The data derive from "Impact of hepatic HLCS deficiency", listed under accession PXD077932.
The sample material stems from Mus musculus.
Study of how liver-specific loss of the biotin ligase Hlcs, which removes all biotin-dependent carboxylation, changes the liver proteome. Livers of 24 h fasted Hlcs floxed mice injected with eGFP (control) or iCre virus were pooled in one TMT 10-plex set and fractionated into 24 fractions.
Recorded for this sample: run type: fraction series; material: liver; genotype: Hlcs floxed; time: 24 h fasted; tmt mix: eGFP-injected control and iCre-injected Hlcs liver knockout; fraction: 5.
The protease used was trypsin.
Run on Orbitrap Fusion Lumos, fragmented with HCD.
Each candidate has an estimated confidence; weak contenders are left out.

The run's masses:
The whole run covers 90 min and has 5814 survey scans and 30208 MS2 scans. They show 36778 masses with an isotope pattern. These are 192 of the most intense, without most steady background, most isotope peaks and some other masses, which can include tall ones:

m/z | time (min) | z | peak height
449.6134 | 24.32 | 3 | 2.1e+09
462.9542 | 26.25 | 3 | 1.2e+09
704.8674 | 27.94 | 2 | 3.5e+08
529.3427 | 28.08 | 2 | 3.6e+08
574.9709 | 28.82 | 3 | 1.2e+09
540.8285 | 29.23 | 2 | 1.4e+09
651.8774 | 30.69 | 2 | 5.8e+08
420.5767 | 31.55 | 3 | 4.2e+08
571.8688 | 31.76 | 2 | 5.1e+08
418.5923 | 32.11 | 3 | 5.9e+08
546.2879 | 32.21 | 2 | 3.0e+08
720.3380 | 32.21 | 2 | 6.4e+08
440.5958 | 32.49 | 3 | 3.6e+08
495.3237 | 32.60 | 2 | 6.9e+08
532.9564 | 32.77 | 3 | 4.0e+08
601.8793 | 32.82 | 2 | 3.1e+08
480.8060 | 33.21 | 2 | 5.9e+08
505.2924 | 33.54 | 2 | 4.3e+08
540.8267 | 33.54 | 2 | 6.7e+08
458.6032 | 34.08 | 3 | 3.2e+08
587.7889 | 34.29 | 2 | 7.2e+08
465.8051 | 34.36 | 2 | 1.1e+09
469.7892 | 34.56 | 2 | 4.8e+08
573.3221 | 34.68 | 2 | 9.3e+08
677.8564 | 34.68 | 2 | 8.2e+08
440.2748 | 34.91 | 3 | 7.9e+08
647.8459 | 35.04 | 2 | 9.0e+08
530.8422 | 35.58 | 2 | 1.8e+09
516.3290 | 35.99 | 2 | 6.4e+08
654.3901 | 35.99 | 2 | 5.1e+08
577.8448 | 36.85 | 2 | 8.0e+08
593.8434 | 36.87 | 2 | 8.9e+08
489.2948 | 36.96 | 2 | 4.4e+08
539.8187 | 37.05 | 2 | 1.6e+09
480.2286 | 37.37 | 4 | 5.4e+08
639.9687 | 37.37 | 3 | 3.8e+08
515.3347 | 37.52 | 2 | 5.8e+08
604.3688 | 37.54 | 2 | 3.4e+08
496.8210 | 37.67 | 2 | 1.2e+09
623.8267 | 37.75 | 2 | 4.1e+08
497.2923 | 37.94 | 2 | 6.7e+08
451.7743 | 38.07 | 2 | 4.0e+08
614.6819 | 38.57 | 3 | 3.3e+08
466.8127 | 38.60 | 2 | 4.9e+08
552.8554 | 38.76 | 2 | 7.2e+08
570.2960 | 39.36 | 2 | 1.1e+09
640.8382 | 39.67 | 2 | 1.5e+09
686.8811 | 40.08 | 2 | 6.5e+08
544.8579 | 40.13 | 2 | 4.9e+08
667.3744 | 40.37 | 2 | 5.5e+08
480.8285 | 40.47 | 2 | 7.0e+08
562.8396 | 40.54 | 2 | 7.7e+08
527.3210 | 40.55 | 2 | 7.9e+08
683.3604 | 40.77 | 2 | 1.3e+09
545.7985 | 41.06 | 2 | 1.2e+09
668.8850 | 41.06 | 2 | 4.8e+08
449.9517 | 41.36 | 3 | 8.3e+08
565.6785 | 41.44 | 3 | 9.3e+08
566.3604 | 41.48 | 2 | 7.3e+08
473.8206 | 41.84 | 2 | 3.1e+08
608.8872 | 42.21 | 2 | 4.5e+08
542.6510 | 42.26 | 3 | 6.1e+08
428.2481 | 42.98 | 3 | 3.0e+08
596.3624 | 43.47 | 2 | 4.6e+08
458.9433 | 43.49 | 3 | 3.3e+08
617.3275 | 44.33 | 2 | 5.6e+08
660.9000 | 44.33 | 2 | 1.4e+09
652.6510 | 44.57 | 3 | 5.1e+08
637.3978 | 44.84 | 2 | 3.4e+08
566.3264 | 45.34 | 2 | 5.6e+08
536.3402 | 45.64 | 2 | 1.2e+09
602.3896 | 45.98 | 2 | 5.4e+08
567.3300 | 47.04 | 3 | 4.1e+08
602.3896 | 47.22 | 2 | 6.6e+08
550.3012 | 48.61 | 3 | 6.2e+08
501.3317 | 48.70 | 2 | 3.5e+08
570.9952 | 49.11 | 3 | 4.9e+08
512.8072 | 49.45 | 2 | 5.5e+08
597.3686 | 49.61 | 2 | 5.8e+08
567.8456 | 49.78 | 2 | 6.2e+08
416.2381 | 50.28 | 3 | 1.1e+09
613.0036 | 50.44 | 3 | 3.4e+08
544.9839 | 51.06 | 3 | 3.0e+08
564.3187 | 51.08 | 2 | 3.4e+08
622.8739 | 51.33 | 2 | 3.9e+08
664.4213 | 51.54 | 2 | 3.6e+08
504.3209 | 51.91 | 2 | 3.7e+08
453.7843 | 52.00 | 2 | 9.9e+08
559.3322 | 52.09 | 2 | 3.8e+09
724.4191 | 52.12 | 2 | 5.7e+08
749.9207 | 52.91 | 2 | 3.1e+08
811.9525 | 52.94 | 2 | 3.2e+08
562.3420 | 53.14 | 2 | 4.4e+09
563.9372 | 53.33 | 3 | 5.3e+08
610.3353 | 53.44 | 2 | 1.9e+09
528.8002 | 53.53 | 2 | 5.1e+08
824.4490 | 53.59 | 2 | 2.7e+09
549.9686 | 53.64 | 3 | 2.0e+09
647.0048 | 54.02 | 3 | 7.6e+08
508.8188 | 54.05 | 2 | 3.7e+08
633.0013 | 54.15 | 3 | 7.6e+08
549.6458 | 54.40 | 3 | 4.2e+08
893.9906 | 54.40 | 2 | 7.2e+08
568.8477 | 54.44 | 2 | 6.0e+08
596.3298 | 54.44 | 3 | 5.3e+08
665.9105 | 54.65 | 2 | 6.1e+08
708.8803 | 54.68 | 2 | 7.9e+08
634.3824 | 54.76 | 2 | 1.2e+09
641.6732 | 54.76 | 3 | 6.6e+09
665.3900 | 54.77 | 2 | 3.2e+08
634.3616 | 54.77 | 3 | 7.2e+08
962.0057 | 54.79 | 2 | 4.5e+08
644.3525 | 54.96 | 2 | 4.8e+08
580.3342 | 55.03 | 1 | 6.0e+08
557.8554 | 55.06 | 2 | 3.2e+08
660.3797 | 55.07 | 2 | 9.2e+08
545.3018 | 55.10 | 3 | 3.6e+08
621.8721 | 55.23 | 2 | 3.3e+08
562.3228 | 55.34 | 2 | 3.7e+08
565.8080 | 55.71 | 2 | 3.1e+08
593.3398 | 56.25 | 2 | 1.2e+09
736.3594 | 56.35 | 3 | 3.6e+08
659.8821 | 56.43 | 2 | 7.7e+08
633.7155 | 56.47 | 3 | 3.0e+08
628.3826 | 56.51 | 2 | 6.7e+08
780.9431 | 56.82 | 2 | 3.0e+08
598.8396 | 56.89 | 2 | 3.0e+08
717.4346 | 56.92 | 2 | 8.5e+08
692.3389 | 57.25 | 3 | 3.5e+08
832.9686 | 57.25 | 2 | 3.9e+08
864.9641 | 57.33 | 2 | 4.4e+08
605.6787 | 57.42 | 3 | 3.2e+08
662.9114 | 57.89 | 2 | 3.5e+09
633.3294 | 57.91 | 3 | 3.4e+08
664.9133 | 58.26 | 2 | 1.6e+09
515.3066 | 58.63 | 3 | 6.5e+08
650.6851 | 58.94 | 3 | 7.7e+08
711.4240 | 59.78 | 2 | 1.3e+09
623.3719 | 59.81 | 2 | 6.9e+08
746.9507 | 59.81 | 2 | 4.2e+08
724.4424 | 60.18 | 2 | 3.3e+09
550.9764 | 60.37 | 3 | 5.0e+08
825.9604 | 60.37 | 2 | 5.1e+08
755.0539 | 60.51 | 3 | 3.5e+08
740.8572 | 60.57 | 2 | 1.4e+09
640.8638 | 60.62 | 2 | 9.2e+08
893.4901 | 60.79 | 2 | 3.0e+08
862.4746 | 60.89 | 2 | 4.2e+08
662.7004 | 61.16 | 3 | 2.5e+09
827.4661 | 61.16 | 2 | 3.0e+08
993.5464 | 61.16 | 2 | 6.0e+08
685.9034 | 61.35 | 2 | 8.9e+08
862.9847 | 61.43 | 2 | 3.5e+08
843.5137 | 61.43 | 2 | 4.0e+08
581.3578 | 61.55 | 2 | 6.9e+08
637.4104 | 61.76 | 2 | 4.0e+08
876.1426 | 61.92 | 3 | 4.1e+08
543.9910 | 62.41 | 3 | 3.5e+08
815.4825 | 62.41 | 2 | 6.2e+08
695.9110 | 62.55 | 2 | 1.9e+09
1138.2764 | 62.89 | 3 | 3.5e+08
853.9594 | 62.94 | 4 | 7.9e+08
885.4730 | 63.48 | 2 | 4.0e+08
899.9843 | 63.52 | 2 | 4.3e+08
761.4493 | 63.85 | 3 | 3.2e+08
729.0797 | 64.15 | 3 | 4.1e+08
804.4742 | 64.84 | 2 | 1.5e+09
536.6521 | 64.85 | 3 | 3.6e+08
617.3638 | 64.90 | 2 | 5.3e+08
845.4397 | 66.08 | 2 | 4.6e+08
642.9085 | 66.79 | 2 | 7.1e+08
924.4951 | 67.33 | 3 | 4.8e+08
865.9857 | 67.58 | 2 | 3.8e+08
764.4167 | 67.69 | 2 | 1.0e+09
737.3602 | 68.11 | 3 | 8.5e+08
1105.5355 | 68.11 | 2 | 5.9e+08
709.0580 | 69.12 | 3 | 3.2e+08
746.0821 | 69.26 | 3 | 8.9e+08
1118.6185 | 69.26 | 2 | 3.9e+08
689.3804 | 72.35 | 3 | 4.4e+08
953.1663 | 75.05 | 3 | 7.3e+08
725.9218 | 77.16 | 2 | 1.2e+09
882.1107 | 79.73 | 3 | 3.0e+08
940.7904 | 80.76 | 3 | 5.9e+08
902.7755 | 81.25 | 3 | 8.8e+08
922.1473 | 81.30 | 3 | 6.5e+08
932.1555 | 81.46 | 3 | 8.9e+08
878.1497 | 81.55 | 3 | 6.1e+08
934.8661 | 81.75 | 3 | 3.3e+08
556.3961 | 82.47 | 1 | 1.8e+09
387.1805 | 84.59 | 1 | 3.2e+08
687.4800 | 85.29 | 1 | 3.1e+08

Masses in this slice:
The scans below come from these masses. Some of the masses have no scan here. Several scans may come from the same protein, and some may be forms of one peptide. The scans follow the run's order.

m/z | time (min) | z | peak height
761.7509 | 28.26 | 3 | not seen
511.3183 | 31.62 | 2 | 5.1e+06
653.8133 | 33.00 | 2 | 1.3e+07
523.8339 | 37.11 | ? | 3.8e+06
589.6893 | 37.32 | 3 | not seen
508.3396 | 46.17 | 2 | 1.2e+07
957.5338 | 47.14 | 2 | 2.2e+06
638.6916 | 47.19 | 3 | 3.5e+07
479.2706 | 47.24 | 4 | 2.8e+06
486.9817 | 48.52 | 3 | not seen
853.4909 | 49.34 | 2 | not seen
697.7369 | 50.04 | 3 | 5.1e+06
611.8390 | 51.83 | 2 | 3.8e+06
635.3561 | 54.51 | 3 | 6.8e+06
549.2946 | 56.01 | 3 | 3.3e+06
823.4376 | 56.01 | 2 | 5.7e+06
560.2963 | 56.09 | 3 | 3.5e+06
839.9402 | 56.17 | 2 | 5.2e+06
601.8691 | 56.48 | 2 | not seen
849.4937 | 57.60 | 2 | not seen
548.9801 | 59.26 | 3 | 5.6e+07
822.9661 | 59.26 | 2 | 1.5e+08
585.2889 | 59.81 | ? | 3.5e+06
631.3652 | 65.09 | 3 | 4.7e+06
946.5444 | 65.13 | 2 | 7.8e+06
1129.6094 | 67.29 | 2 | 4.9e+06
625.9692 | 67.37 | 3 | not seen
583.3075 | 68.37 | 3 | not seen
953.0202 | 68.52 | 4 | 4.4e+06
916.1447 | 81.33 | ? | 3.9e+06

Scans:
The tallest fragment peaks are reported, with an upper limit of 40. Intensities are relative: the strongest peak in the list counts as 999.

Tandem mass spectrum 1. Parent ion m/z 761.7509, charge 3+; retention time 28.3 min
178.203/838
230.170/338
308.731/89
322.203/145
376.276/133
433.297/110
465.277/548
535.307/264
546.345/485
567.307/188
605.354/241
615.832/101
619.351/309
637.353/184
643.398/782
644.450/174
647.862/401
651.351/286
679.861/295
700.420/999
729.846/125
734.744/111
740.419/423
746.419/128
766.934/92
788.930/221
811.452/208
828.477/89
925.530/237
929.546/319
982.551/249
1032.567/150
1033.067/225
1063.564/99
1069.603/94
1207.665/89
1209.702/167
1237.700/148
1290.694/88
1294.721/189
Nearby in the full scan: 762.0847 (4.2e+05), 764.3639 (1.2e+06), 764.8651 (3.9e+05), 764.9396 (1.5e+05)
Putative IDs: {"(tmt)-GK(tmt)P(ox)GDM(ox)GPAGPQGPP(ox)GK(tmt)": "70%", "anything else": "30%"}
From: Collagen alpha-1(XIII) chain (Col13a1, Q9R1N9), if the peptide is right
Annotated peaks:
mz,ion
700.420,y5
643.398,y4
465.277,b5++
546.345,y3
740.419,prec-CH4SO+++
230.170,tag ion
929.546,b5
679.861,b10++
651.351,b9++
982.551,y8
925.530,y7
811.452,y6-NH3
1294.721,b10-CH4SO
567.307,b7++
644.450,b2
1237.700,b9-CH4SO
322.203,y4++
376.276,y1
433.297,y2
615.832,b8++
1069.603,b7-CH4SO
1207.665,y11
828.477,y6
1290.694,y12-CH4SO

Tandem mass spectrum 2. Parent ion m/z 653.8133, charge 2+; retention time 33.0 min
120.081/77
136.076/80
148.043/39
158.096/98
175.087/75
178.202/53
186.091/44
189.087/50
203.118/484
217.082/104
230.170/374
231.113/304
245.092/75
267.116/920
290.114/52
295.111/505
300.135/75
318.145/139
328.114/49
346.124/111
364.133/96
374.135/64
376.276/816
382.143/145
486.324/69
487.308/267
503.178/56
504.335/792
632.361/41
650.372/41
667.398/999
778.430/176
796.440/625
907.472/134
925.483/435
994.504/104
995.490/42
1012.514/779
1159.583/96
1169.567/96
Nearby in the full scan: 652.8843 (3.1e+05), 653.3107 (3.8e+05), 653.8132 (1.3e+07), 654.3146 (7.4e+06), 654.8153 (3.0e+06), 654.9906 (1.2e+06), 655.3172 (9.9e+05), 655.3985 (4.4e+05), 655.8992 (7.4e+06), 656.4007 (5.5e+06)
Putative IDs: {"M(ox)FSEEYQK(tmt)": "99%"}
From: Beta-glucuronidase (Gusb, P12265)
Annotated peaks:
mz,ion
667.398,y3
267.116,a2
376.276,y1
504.335,y2
1012.514,y6
796.440,y4
295.111,b2
925.483,y5
230.170,tag ion
231.113,b2-CH4SO
487.308,y2-NH3
778.430,y4-H2O
382.143,b3
318.145,b3-CH4SO
907.472,y5-H2O
346.124,SEE internal
994.504,y6-H2O
217.082,SE internal
364.133,b3-H2O
1159.583,y7
136.076,imm. Y
120.081,imm. F
486.324,y2-H2O
189.087,SE-CO internal
328.114,SEE-H2O internal
995.490,y6-NH3
650.372,y3-NH3

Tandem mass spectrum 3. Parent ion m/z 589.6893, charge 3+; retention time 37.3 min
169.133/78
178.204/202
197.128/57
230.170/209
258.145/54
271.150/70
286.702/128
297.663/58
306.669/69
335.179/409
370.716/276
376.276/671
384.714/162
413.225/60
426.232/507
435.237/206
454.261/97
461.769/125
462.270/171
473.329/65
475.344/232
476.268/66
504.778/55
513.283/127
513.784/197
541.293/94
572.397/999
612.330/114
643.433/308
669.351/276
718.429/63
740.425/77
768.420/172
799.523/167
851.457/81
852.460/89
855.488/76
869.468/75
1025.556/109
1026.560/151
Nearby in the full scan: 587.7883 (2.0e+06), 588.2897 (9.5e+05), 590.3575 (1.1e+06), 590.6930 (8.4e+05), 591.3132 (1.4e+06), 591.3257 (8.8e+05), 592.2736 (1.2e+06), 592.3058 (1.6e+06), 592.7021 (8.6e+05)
Putative IDs: {"(tmt)-SHSAGVTVGVAPVK(tmt)": "99%"}
From: Complement component C8 alpha chain (C8a, Q8K182)
Annotated peaks:
mz,ion
572.397,y3
376.276,y1
426.232,b7-H2O++
335.179,b5++
643.433,y4
669.351,b5
475.344,y2
230.170,tag ion
435.237,b7++
768.420,b6
799.523,y6
384.714,b6++
286.702,y3++
513.283,b9++
612.330,b4
1025.556,b9
454.261,b2
541.293,b3
851.457,b7-H2O
169.133,PV-CO internal
740.425,a6
869.468,b7
271.150,b3++
306.669,b4++
297.663,b4-H2O++
197.128,PV internal
258.145,GVT internal

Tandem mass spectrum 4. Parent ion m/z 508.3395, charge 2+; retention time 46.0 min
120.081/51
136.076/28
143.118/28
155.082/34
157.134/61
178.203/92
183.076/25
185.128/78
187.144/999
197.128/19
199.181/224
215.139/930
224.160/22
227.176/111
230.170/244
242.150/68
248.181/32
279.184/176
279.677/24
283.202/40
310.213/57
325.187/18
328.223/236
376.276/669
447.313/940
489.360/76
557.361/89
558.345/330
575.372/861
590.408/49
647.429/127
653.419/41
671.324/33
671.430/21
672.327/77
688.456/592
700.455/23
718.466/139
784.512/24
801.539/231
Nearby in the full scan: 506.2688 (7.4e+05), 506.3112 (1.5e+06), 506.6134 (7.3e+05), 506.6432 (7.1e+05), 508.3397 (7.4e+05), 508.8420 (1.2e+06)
Putative IDs: {"TLLLQAK(tmt)": "99%"}
From: Tetratricopeptide repeat protein 39C (Ttc39c, Q8VE09)
Annotated peaks:
mz,ion
187.144,a2
447.313,y2
215.139,b2
575.372,y3
376.276,y1
688.456,y4
558.345,y3-NH3
230.170,tag ion
328.223,b3
801.539,y5
199.181,LL-CO internal
227.176,LL internal
557.361,y3-H2O
242.150,LQ internal
310.213,b3-H2O
784.512,y5-NH3
671.430,y4-NH3
197.128,b2-H2O

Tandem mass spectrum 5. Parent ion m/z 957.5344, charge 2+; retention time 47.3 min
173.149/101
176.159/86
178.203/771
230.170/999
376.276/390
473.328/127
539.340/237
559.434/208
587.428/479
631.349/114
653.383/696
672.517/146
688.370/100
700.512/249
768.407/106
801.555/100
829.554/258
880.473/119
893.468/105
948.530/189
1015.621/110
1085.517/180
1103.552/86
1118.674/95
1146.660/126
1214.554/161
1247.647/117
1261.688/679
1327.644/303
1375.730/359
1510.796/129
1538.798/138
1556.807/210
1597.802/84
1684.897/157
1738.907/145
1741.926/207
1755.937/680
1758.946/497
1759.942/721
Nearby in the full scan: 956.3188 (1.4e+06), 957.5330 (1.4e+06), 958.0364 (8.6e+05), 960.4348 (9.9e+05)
Putative IDs: {"(tmt)-K(tmt)LEEGMDNYK(tmt)": "99%"}
From: Glutathione S-transferase omega-1 (Gsto1, O09131)
Annotated peaks:
mz,ion
230.170,tag ion
653.383,y3
1261.688,b7
587.428,b1
376.276,y1
1375.730,b8
1327.644,y9
829.554,b3
700.512,b2
539.340,y2
559.434,a1
948.530,prec-H2O++
1085.517,y7
1214.554,y8
672.517,a2
1538.798,b9
1510.796,a9
1146.660,b6
631.349,b7++
1015.621,b5
768.407,y4
801.555,a3
688.370,b8++

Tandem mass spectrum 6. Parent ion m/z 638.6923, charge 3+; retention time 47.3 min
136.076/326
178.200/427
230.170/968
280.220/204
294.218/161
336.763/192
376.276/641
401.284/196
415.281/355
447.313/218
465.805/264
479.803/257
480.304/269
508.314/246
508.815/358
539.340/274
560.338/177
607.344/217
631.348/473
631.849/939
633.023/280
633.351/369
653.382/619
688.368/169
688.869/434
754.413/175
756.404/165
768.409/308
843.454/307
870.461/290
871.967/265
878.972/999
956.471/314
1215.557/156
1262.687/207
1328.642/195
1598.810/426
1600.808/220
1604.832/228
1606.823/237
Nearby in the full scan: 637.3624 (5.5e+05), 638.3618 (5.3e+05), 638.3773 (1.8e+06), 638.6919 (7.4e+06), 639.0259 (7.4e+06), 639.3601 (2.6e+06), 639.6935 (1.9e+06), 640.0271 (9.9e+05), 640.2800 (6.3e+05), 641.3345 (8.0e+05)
The same neutral mass as scan 5, at another charge and at about the same time. The peaks in common include that scan's b7++, b8++, y1, y2, y3 and y4.
Putative IDs: {"(tmt)-K(tmt)LEEGMDNYK(tmt)": "99%"}
From: Glutathione S-transferase omega-1 (Gsto1, O09131)
Annotated peaks:
mz,ion
230.170,tag ion
376.276,y1
653.382,y3
631.348,b7++
415.281,b3++
136.076,imm. Y
956.471,y6
768.409,y4
633.023,prec-NH3+++
539.340,y2
480.304,b4++ iso1
479.803,b4++
508.314,b5++
688.368,b8++
294.218,b1++

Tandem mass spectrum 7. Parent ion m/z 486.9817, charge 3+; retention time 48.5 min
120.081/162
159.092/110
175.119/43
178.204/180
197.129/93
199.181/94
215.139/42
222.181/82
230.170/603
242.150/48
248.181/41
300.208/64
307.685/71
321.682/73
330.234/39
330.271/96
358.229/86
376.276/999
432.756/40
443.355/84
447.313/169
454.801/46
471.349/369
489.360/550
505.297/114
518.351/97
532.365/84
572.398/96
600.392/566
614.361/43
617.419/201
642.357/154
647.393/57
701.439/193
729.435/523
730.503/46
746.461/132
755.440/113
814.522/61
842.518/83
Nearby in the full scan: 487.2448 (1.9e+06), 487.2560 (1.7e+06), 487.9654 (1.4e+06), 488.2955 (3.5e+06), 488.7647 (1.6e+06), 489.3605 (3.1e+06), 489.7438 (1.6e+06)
Putative IDs: {"K(tmt)LEELQLK(tmt)": "95%"}
From: Serine/threonine-protein phosphatase 2A 56 kDa regulatory subunit alpha isoform (Ppp2r5a, Q6PD03)
Annotated peaks:
mz,ion
376.276,y1
230.170,tag ion
600.392,b3
489.360,y2
729.435,b4
471.349,b2
617.419,y3
701.439,a4
572.398,a3
330.271,a1
443.355,a2
842.518,b5
814.522,a5
242.150,LQ internal
730.503,y4

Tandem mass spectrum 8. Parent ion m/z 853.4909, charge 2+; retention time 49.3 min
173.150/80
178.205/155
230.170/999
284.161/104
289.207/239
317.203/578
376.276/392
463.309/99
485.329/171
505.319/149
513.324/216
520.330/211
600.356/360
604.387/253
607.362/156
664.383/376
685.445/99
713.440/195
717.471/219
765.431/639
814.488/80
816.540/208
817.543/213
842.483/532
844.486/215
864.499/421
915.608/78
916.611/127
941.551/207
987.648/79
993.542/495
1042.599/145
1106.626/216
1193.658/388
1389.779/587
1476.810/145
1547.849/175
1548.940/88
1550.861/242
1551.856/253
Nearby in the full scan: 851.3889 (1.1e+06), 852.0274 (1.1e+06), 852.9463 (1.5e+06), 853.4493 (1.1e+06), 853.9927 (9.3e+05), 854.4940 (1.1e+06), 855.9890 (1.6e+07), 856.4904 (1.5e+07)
Putative IDs: {"(tmt)-SPVSIEVTGSGSK(tmt)": "99%"}
From: Complement component C8 alpha chain (C8a, Q8K182)
Annotated peaks:
mz,ion
230.170,tag ion
765.431,y6
1389.779,y12
317.203,b1
842.483,b6
993.542,y8
864.499,y7
376.276,y1
1193.658,y10
664.383,y5
600.356,b4
289.207,a1
513.324,b3
1106.626,y9
844.486,prec-H2O++
520.330,y3
941.551,b7
713.440,b5
485.329,a3
607.362,y4
1042.599,b8
284.161,PVS internal
463.309,y2
685.445,a5
814.488,a6

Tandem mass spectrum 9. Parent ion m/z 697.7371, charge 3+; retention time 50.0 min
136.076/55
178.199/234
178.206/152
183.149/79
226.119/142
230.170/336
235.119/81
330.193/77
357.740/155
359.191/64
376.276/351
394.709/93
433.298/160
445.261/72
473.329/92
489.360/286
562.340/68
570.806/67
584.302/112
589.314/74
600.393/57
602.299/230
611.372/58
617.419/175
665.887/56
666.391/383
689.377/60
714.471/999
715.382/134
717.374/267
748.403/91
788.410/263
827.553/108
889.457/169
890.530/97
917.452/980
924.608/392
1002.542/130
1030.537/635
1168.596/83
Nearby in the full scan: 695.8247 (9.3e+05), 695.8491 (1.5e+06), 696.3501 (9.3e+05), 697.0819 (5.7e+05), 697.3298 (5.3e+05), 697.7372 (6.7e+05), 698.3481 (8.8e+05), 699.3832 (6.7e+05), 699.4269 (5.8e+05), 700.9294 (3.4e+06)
Putative IDs: {"(tmt)-SQGSQAELHPLPQLK(tmt)": "99%"}
From: Serine/threonine-protein phosphatase 2A 56 kDa regulatory subunit alpha isoform (Ppp2r5a, Q6PD03)
Annotated peaks:
mz,ion
714.471,y4
917.452,b7
1030.537,b8
924.608,y6
376.276,y1
230.170,tag ion
489.360,y2
717.374,b5
788.410,b6
617.419,y3
889.457,a7
357.740,y4++
226.119,PQ internal
1002.542,a8
584.302,b9++
827.553,y5
235.119,HP internal
589.314,b4
445.261,b2
689.377,a5
600.393,y3-NH3

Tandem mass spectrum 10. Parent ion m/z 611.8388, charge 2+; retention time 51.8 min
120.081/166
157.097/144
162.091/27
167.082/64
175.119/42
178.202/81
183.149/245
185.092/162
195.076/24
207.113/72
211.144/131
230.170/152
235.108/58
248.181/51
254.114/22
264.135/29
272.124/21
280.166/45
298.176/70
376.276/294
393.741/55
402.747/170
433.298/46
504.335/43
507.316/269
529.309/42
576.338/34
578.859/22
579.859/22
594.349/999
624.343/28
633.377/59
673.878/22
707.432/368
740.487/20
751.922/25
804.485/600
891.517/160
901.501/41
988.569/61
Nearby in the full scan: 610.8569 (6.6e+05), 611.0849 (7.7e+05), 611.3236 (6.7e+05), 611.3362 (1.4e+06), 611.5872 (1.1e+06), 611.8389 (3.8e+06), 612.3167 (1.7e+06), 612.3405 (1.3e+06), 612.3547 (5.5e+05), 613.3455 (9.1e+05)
Putative IDs: {"FSPSPLSMK(tmt)": "99%"}
From: [Pyruvate dehydrogenase (acetyl-transferring)] kinase isozyme 2, mitochondrial (Pdk2, Q9JK42) (or a close relative)
Annotated peaks:
mz,ion
594.349,y3
804.485,y5
707.432,y4
376.276,y1
507.316,y2
183.149,PL-CO internal
402.747,y5++
120.081,imm. F
185.092,SP internal
891.517,y6
230.170,tag ion
157.097,SP-CO internal
211.144,PL internal
207.113,a2
298.176,SPL internal
167.082,SP-H2O internal
988.569,y7
235.108,b2
393.741,y5-H2O++
280.166,SPL-H2O internal
576.338,y3-H2O
254.114,SPS-H2O internal
272.124,SPS internal

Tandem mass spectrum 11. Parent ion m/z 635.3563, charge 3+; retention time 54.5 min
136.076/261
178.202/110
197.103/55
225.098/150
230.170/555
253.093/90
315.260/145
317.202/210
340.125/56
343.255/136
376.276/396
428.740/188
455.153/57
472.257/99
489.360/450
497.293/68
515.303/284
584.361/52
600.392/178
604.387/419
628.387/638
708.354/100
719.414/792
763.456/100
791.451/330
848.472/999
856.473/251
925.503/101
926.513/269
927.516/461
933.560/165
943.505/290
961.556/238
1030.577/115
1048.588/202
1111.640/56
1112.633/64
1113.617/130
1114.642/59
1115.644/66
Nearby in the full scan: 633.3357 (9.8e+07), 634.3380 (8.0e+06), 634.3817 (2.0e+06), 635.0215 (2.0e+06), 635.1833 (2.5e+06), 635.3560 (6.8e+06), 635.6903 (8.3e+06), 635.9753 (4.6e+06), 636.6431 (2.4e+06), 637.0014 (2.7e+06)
Putative IDs: {"(tmt)-SPTLYGISHDDLK(tmt)": "99%"}
From: U5 small nuclear ribonucleoprotein 200 kDa helicase (Snrnp200, Q6P4T2)
Annotated peaks:
mz,ion
848.472,b6
719.414,y4
628.387,b4
230.170,tag ion
489.360,y2
604.387,y3
376.276,y1
791.451,b5
943.505,y6
515.303,b3
136.076,imm. Y
856.473,y5
961.556,b7
317.202,b1
1048.588,b8
428.740,y5++
600.392,a4
933.560,a7
225.098,SH internal
1113.617,y8
1030.577,b8-H2O
925.503,y6-H2O
708.354,b11++
763.456,a5
472.257,y6++
253.093,HD internal
497.293,b3-H2O
455.153,SHDD internal
340.125,SHD internal
197.103,SH-CO internal

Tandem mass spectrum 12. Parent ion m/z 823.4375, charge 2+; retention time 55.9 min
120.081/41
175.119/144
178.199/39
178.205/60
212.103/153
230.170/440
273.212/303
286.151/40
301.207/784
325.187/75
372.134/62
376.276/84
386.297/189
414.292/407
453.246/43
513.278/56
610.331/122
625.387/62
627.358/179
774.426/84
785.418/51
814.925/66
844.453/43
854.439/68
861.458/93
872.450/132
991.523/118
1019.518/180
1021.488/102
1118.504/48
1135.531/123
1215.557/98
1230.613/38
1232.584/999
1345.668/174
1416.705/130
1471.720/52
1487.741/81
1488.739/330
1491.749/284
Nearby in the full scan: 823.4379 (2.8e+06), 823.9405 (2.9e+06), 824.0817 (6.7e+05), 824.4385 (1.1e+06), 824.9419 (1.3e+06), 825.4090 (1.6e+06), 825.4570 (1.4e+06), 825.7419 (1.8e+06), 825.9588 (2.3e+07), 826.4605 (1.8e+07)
Putative IDs: {"(tmt)-ALPNC(cam)SFPNLQR": "99%"}
From: Tetratricopeptide repeat protein 39C (Ttc39c, Q8VE09)
Annotated peaks:
mz,ion
1232.584,y10
301.207,b1
230.170,tag ion
414.292,b2
273.212,a1
386.297,a2
1019.518,b7
627.358,y5
1345.668,y11
212.103,PN internal
175.119,y1
872.450,b6
1135.531,y9
610.331,y5-NH3
991.523,a7
1021.488,y8
1215.557,y10-NH3
861.458,y7
774.426,y6
325.187,LPN internal
854.439,b6-H2O
814.925,prec-NH3++
372.134,PNC(cam) internal
625.387,b4
513.278,y4-NH3
785.418,b5
1118.504,y9-NH3
453.246,PNLQ internal
844.453,a6
120.081,imm. F
286.151,y2-NH3
1230.613,b9

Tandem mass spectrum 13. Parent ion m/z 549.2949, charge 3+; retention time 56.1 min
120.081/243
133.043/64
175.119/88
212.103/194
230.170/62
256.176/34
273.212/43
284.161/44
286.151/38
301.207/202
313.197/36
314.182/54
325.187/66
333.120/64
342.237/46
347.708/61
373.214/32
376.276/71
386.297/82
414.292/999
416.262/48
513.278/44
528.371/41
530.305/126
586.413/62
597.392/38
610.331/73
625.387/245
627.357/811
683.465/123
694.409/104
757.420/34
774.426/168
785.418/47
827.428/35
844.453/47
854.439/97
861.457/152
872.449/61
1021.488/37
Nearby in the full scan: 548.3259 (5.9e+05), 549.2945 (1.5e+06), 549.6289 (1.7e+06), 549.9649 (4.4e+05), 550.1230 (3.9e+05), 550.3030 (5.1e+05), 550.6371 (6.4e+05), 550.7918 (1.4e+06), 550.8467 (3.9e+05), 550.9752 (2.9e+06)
The same neutral mass as scan 12, at another charge and at about the same time. The peaks in common include that scan's b4, b5, b6, y1, y5, y6, y7 and y8.
Putative IDs: {"(tmt)-ALPNC(cam)SFPNLQR": "99%"}
From: Tetratricopeptide repeat protein 39C (Ttc39c, Q8VE09)
Annotated peaks:
mz,ion
414.292,b2
627.357,y5
625.387,b4
120.081,imm. F
301.207,b1
212.103,PN internal
774.426,y6
861.457,y7
530.305,y4
854.439,b6-H2O
175.119,y1
386.297,a2
610.331,y5-NH3
325.187,LPN internal
133.043,imm. C(cam)
230.170,tag ion
872.449,b6
314.182,y5++
416.262,y3
844.453,a6
785.418,b5
513.278,y4-NH3
273.212,a1
597.392,a4
286.151,y2-NH3
1021.488,y8
757.420,a5

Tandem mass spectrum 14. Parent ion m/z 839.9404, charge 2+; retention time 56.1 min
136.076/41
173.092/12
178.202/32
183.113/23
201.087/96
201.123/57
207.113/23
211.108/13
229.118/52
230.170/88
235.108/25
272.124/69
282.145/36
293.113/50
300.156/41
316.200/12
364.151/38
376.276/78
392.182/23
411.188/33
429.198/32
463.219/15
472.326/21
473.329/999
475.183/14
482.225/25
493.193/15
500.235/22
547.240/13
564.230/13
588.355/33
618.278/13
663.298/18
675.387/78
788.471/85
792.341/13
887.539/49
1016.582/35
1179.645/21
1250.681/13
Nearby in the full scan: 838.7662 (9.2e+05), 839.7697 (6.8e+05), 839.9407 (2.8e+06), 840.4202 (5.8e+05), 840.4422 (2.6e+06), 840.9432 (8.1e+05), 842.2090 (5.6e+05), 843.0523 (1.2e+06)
Putative IDs: {"EVAEAYEVLSDPK(tmt)": "99%"}
From: DnaJ homolog subfamily B member 4 (Dnajb4, Q9D832)
Annotated peaks:
mz,ion
473.329,y2
201.087,AE internal
230.170,tag ion
788.471,y5
376.276,y1
675.387,y4
272.124,AEA internal
201.123,a2
229.118,b2
293.113,YE internal
887.539,y6
136.076,imm. Y
300.156,b3
364.151,EAY internal
282.145,b3-H2O
1016.582,y7
588.355,y3
411.188,b4-H2O
429.198,b4
482.225,b5-H2O
235.108,AY internal
392.182,YEV internal
207.113,AY-CO internal
500.235,b5
1179.645,y8
663.298,b6
463.219,AYEV internal
493.193,EAYE internal
1250.681,y9
211.108,b2-H2O
792.341,b7
173.092,AE-CO internal

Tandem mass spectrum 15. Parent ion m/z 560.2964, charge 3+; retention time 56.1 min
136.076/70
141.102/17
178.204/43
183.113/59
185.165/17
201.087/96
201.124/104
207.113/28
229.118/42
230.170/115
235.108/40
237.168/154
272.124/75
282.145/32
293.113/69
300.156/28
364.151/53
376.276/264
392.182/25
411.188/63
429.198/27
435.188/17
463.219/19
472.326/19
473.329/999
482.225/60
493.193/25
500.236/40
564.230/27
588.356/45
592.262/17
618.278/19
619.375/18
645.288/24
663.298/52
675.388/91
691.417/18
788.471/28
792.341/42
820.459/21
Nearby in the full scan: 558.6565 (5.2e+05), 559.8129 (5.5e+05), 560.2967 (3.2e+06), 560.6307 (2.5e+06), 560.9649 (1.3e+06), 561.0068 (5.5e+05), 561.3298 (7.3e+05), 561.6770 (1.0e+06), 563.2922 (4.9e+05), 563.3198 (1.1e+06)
The same neutral mass as scan 14, in a different charge state and at about the same time. The peaks in common include scan 14's b5, b6, b7, y1, y2, y3, y4 and y5.
Putative IDs: {"EVAEAYEVLSDPK(tmt)": "99%"}
From: DnaJ homolog subfamily B member 4 (Dnajb4, Q9D832)
Annotated peaks:
mz,ion
473.329,y2
376.276,y1
237.168,y2++
230.170,tag ion
201.124,a2
201.087,AE internal
675.388,y4
272.124,AEA internal
136.076,imm. Y
293.113,YE internal
411.188,b4-H2O
482.225,b5-H2O
364.151,EAY internal
663.298,b6
588.356,y3
229.118,b2
792.341,b7
235.108,AY internal
500.236,b5
282.145,b3-H2O
207.113,AY-CO internal
300.156,b3
788.471,y5
429.198,b4
493.193,EAYE internal
392.182,YEV internal
645.288,b6-H2O
463.219,AYEV internal
435.188,AEAY internal

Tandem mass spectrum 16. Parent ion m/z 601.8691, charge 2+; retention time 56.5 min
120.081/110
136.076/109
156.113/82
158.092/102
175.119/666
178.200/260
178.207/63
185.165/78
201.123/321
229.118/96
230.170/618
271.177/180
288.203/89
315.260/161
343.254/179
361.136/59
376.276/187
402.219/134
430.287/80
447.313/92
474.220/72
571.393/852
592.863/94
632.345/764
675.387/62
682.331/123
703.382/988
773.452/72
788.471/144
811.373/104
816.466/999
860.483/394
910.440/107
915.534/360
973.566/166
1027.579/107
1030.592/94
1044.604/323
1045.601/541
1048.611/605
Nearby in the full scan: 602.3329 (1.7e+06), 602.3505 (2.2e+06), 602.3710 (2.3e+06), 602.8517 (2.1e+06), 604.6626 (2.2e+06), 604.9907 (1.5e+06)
Putative IDs: {"(tmt)-LSSDALVLR": "99%"}
From: Ufm1-specific protease 2 (Ufsp2, Q99K23)
Annotated peaks:
mz,ion
816.466,b6
703.382,b5
571.393,y5
632.345,b4
175.119,y1
230.170,tag ion
860.483,y8
915.534,b7
271.177,y2-NH3
343.254,b1
315.260,a1
788.471,a6
158.092,y1-NH3
592.863,prec-H2O++
288.203,y2
430.287,b2
773.452,y7
675.387,a5
361.136,SSDA internal

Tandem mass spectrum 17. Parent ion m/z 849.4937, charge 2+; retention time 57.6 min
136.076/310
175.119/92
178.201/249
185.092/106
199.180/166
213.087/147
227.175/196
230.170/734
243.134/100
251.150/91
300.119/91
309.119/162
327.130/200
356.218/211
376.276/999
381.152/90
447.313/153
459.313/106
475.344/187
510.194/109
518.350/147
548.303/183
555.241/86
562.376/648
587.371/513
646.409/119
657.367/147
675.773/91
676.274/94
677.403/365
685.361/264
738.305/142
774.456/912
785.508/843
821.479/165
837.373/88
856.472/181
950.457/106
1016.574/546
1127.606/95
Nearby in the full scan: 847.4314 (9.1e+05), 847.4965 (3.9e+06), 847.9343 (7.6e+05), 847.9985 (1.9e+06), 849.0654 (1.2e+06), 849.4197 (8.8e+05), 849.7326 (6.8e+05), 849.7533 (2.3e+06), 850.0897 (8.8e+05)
Putative IDs: {"LLEVVQPC(cam)LQAAK(tmt)": "99%"}
From: E3 ubiquitin-protein ligase HUWE1 (Huwe1, Q7TMY8)
Annotated peaks:
mz,ion
376.276,y1
230.170,tag ion
1016.574,y7
356.218,b3
227.175,b2
199.180,a2
447.313,y2
518.350,y3
646.409,y4
1127.606,y8-NH3

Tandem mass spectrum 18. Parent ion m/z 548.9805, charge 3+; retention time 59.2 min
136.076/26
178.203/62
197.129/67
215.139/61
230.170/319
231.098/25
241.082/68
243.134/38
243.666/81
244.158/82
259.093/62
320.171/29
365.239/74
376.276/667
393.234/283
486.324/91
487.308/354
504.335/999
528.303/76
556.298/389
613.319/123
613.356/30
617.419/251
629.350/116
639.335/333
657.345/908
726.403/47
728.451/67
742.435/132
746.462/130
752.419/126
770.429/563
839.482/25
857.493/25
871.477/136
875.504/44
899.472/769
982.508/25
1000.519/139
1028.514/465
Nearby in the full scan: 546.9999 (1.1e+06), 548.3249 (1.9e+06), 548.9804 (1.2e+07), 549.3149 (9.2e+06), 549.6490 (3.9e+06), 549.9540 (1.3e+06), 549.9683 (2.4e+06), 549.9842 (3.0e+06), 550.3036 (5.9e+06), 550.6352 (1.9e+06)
Putative IDs: {"(tmt)-YYTLEEIQK(tmt)": "99%"}
From: Cytochrome b5 (Cyb5a, P56395)
Annotated peaks:
mz,ion
504.335,y2
657.345,b3
899.472,b5
376.276,y1
770.429,b4
1028.514,b6
556.298,b2
487.308,y2-NH3
639.335,b3-H2O
230.170,tag ion
393.234,b1
617.419,y3
1000.519,a6
871.477,a5
742.435,a4
746.462,y4
752.419,b4-H2O
629.350,a3
486.324,y2-H2O
244.158,y2-NH3++
528.303,a2
365.239,a1
241.082,EE-H2O internal
197.129,TL-H2O internal
728.451,y4-H2O
259.093,EE internal
215.139,TL internal
875.504,y5
243.134,LE internal
136.076,imm. Y
231.098,EE-CO internal
857.493,y5-H2O

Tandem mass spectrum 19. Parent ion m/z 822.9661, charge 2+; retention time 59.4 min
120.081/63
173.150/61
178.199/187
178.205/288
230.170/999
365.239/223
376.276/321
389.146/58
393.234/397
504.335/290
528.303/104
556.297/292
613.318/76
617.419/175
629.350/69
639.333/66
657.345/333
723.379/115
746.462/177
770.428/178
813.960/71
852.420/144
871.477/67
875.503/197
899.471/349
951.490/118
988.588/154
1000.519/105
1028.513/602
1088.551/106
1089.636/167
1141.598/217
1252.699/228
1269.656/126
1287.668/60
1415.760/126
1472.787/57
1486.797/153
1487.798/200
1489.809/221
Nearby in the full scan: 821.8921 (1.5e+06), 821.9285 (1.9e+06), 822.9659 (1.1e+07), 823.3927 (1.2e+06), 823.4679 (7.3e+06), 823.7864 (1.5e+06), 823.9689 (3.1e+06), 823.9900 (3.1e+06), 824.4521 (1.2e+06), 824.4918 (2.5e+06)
Same neutral mass as scan 18, in a different charge state and at about the same time. Recurring here: scan 18's b4, b5, b6, y1, y2, y3, y4 and y5.
Putative IDs: {"(tmt)-YYTLEEIQK(tmt)": "99%"}
From: Cytochrome b5 (Cyb5a, P56395)
Annotated peaks:
mz,ion
230.170,tag ion
1028.513,b6
393.234,b1
899.471,b5
657.345,b3
376.276,y1
556.297,b2
504.335,y2
1252.699,y8
365.239,a1
1141.598,b7
875.503,y5
770.428,b4
746.462,y4
617.419,y3
1089.636,y7
988.588,y6
1269.656,b8
1000.519,a6
528.303,a2
813.960,prec-H2O++
629.350,a3
871.477,a5
639.333,b3-H2O

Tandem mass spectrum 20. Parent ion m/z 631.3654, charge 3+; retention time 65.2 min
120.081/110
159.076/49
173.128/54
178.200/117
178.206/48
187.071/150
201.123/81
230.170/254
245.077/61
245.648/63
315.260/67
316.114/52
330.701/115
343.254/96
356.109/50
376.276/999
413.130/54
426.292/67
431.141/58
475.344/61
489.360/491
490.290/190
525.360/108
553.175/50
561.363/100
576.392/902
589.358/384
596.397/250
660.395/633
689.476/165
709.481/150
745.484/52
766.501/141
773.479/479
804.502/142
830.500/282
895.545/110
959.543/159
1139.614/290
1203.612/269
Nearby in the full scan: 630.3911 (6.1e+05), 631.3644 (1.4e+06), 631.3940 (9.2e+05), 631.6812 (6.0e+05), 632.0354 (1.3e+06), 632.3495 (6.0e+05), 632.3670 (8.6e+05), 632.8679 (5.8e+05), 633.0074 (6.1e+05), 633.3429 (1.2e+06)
Putative IDs: {"(tmt)-IM(ox)VALGEEDLSIK(tmt)": "99%"}
From: [Pyruvate dehydrogenase (acetyl-transferring)] kinase isozyme 2, mitochondrial (Pdk2, Q9JK42)
Annotated peaks:
mz,ion
376.276,y1
576.392,y3
660.395,b4
489.360,y2
773.479,b5
589.358,b3
1139.614,b9-CH4SO
830.500,b6
1203.612,b9
230.170,tag ion
596.397,b4-CH4SO
490.290,b2
689.476,y4
959.543,b7
709.481,b5-CH4SO
187.071,GE internal
804.502,y5
766.501,b6-CH4SO
895.545,b7-CH4SO
525.360,b3-CH4SO
561.363,a3
343.254,b1
201.123,LS internal
315.260,a1
426.292,b2-CH4SO
245.077,ED internal
431.141,GEED internal
173.128,LS-CO internal
316.114,GEE internal
745.484,a5
159.076,GE-CO internal

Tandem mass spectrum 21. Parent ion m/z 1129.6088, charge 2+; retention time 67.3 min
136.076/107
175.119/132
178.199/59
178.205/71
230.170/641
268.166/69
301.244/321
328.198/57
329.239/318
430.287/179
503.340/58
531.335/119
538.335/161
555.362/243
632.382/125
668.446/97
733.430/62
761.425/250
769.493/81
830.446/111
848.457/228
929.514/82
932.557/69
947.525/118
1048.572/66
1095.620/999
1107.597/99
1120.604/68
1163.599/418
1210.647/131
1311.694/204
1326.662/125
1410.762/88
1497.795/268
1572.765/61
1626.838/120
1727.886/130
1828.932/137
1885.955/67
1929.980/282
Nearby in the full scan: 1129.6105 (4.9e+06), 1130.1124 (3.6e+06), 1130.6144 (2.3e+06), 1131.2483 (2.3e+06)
Putative IDs: {"(tmt)-VTTTESVTDYYTLPIGIR": "99%"}
From: Beta-glucuronidase (Gusb, P12265)
Annotated peaks:
mz,ion
1095.620,y9
230.170,tag ion
1163.599,b9
301.244,a1
329.239,b1
1929.980,y17
1497.795,y13
761.425,b5
555.362,y5
848.457,b6
1311.694,y11
430.287,b2
538.335,y5-NH3
1828.932,y16
175.119,y1
1210.647,y10
1727.886,y15
1326.662,b10
632.382,b4
1626.838,y14
531.335,b3
947.525,b7
830.446,b6-H2O
136.076,imm. Y
668.446,y6
1410.762,y12
929.514,b7-H2O
769.493,y7
268.166,PIG internal
932.557,y8
1120.604,prec-H2O++
1048.572,b8
733.430,a5
1572.765,b12-H2O
503.340,a3
328.198,y3-NH3

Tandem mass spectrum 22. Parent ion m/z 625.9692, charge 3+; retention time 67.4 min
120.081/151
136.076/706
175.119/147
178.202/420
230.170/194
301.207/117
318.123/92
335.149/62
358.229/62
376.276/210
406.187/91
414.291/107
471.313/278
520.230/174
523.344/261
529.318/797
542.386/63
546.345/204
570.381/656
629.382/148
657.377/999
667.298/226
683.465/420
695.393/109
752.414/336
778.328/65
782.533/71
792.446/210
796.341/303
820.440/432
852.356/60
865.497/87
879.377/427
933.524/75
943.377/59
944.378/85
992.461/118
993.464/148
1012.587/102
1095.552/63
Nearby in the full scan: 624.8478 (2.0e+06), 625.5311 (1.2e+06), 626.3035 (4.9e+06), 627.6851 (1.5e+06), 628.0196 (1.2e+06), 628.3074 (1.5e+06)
Putative IDs: {"(tmt)-ALDQYLM(ox)EFNAC(cam)R": "99%"}
From: Complement component C8 alpha chain (C8a, Q8K182)
Annotated peaks:
mz,ion
657.377,b4
529.318,b3
136.076,imm. Y
820.440,b5
879.377,y7-CH4SO
796.341,y6
667.298,y5
792.446,a5
230.170,tag ion
520.230,y4
120.081,imm. F
629.382,a4
993.464,y8-CH4SO iso1
175.119,y1
992.461,y8-CH4SO
301.207,b1
414.291,b2
318.123,y2-NH3
406.187,y3
933.524,b6
778.328,y6-H2O
335.149,y2
943.377,y7

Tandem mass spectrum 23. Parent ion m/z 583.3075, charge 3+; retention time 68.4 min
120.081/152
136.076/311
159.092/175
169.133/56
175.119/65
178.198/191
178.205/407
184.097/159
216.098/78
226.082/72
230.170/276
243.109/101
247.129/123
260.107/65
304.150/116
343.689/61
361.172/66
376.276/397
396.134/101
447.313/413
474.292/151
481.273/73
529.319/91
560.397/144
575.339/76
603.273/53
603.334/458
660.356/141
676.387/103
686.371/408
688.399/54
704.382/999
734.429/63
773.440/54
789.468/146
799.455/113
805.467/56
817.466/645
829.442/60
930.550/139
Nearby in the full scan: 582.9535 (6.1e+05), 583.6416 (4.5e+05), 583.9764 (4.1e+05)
Putative IDs: no confident match

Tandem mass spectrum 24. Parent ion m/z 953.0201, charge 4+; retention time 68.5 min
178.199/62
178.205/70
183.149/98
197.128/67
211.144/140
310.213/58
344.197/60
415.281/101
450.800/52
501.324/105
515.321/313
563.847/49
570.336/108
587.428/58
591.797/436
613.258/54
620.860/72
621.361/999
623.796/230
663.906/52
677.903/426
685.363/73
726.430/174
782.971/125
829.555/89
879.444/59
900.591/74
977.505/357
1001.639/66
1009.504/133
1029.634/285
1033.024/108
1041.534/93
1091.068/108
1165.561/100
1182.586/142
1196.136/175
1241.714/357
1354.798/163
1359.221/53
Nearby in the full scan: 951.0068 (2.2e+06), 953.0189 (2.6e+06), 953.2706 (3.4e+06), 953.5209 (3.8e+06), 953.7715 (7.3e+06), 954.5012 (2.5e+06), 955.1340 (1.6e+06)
Putative IDs: {"(tmt)-K(tmt)LEAEPDLPLVQPVFITVDPERDDVAAM(ox)AR": "90%"}
From: Protein SCO2 homolog, mitochondrial (Sco2, Q8VCL2)
Annotated peaks:
mz,ion
621.361,b7++
591.797,y11-CH4SO++
677.903,b8++
977.505,y18-CH4SO++
1241.714,b7
515.321,b5++
1029.634,b5
623.796,y11++
726.430,b9++
1354.798,b8
1182.586,y11-CH4SO
211.144,LP internal
1009.504,y18++
782.971,b10++
570.336,y6-CH4SO
415.281,b3++
183.149,LP-CO internal
829.555,b3
900.591,b4
685.363,y7-CH4SO
197.128,PV internal
1001.639,a5
344.197,PVF internal
310.213,PLV internal
587.428,b1
613.258,PERDD internal
450.800,b4++
563.847,b6++

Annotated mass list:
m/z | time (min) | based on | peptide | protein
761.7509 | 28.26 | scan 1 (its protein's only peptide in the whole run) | (tmt)-GK(tmt)P(ox)GDM(ox)GPAGPQGPP(ox)GK(tmt) (uncertain) | Col13a1, if the peptide is right (rests on one peptide)
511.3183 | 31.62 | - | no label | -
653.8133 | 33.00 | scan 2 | M(ox)FSEEYQK(tmt) | Gusb
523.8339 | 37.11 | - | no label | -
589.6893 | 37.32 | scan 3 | (tmt)-SHSAGVTVGVAPVK(tmt) | C8a
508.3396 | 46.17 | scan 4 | TLLLQAK(tmt) | Ttc39c
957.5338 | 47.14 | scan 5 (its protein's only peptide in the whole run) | (tmt)-K(tmt)LEEGMDNYK(tmt) | Gsto1 (rests on one peptide)
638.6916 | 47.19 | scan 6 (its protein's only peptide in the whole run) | (tmt)-K(tmt)LEEGMDNYK(tmt) | Gsto1 (rests on one peptide)
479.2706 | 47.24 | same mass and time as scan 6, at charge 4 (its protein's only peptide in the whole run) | (tmt)-K(tmt)LEEGMDNYK(tmt) | Gsto1 (rests on one peptide)
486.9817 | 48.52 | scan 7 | K(tmt)LEELQLK(tmt) | Ppp2r5a
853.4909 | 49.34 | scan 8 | (tmt)-SPVSIEVTGSGSK(tmt) | C8a
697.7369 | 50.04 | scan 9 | (tmt)-SQGSQAELHPLPQLK(tmt) | Ppp2r5a
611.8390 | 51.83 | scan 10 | FSPSPLSMK(tmt) | Pdk2 (or a close relative)
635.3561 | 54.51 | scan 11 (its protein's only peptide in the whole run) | (tmt)-SPTLYGISHDDLK(tmt) | Snrnp200 (rests on one peptide)
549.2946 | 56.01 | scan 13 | (tmt)-ALPNC(cam)SFPNLQR | Ttc39c
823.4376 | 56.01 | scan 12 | (tmt)-ALPNC(cam)SFPNLQR | Ttc39c
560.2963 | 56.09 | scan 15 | EVAEAYEVLSDPK(tmt) | Dnajb4
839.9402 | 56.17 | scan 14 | EVAEAYEVLSDPK(tmt) | Dnajb4
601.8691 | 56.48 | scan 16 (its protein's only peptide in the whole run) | (tmt)-LSSDALVLR | Ufsp2 (rests on one peptide)
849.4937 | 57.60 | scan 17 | LLEVVQPC(cam)LQAAK(tmt) | Huwe1
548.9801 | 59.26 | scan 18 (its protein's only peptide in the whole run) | (tmt)-YYTLEEIQK(tmt) | Cyb5a (rests on one peptide)
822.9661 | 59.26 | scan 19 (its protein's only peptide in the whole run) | (tmt)-YYTLEEIQK(tmt) | Cyb5a (rests on one peptide)
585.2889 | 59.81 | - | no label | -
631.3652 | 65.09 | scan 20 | (tmt)-IM(ox)VALGEEDLSIK(tmt) | Pdk2
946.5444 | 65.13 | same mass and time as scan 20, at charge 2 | (tmt)-IM(ox)VALGEEDLSIK(tmt) | Pdk2
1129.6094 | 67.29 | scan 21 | (tmt)-VTTTESVTDYYTLPIGIR | Gusb
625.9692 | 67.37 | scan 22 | (tmt)-ALDQYLM(ox)EFNAC(cam)R | C8a
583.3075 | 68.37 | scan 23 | no label | -
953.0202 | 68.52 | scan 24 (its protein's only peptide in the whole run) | (tmt)-K(tmt)LEAEPDLPLVQPVFITVDPERDDVAAM(ox)AR | Sco2 (rests on one peptide)
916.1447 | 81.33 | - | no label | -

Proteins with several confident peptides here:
- Scans 2 and 21: 2 peptides of Beta-glucuronidase (Gusb, P12265). These scans cover residues 306-323 and 552-559 of its 648 residues.
- Scans 3, 8 and 22: 3 peptides of Complement component C8 alpha chain (C8a, Q8K182). These scans cover residues 245-271 and 486-498 of its 587 residues.
- Scans 4, 12 and 13: 2 peptides of Tetratricopeptide repeat protein 39C (Ttc39c, Q8VE09). These scans cover residues 456-467 and 545-551 of its 580 residues.
- Scans 7 and 9: 2 peptides of Serine/threonine-protein phosphatase 2A 56 kDa regulatory subunit alpha isoform (Ppp2r5a, Q6PD03). These scans cover residues 46-60 and 457-464 of its 486 residues.
- Scans 10 and 20: 2 peptides of [Pyruvate dehydrogenase (acetyl-transferring)] kinase isozyme 2, mitochondrial (Pdk2, Q9JK42). These scans cover residues 26-34 and 275-287 of its 407 residues. 1 of the peptides could also come from a close relative.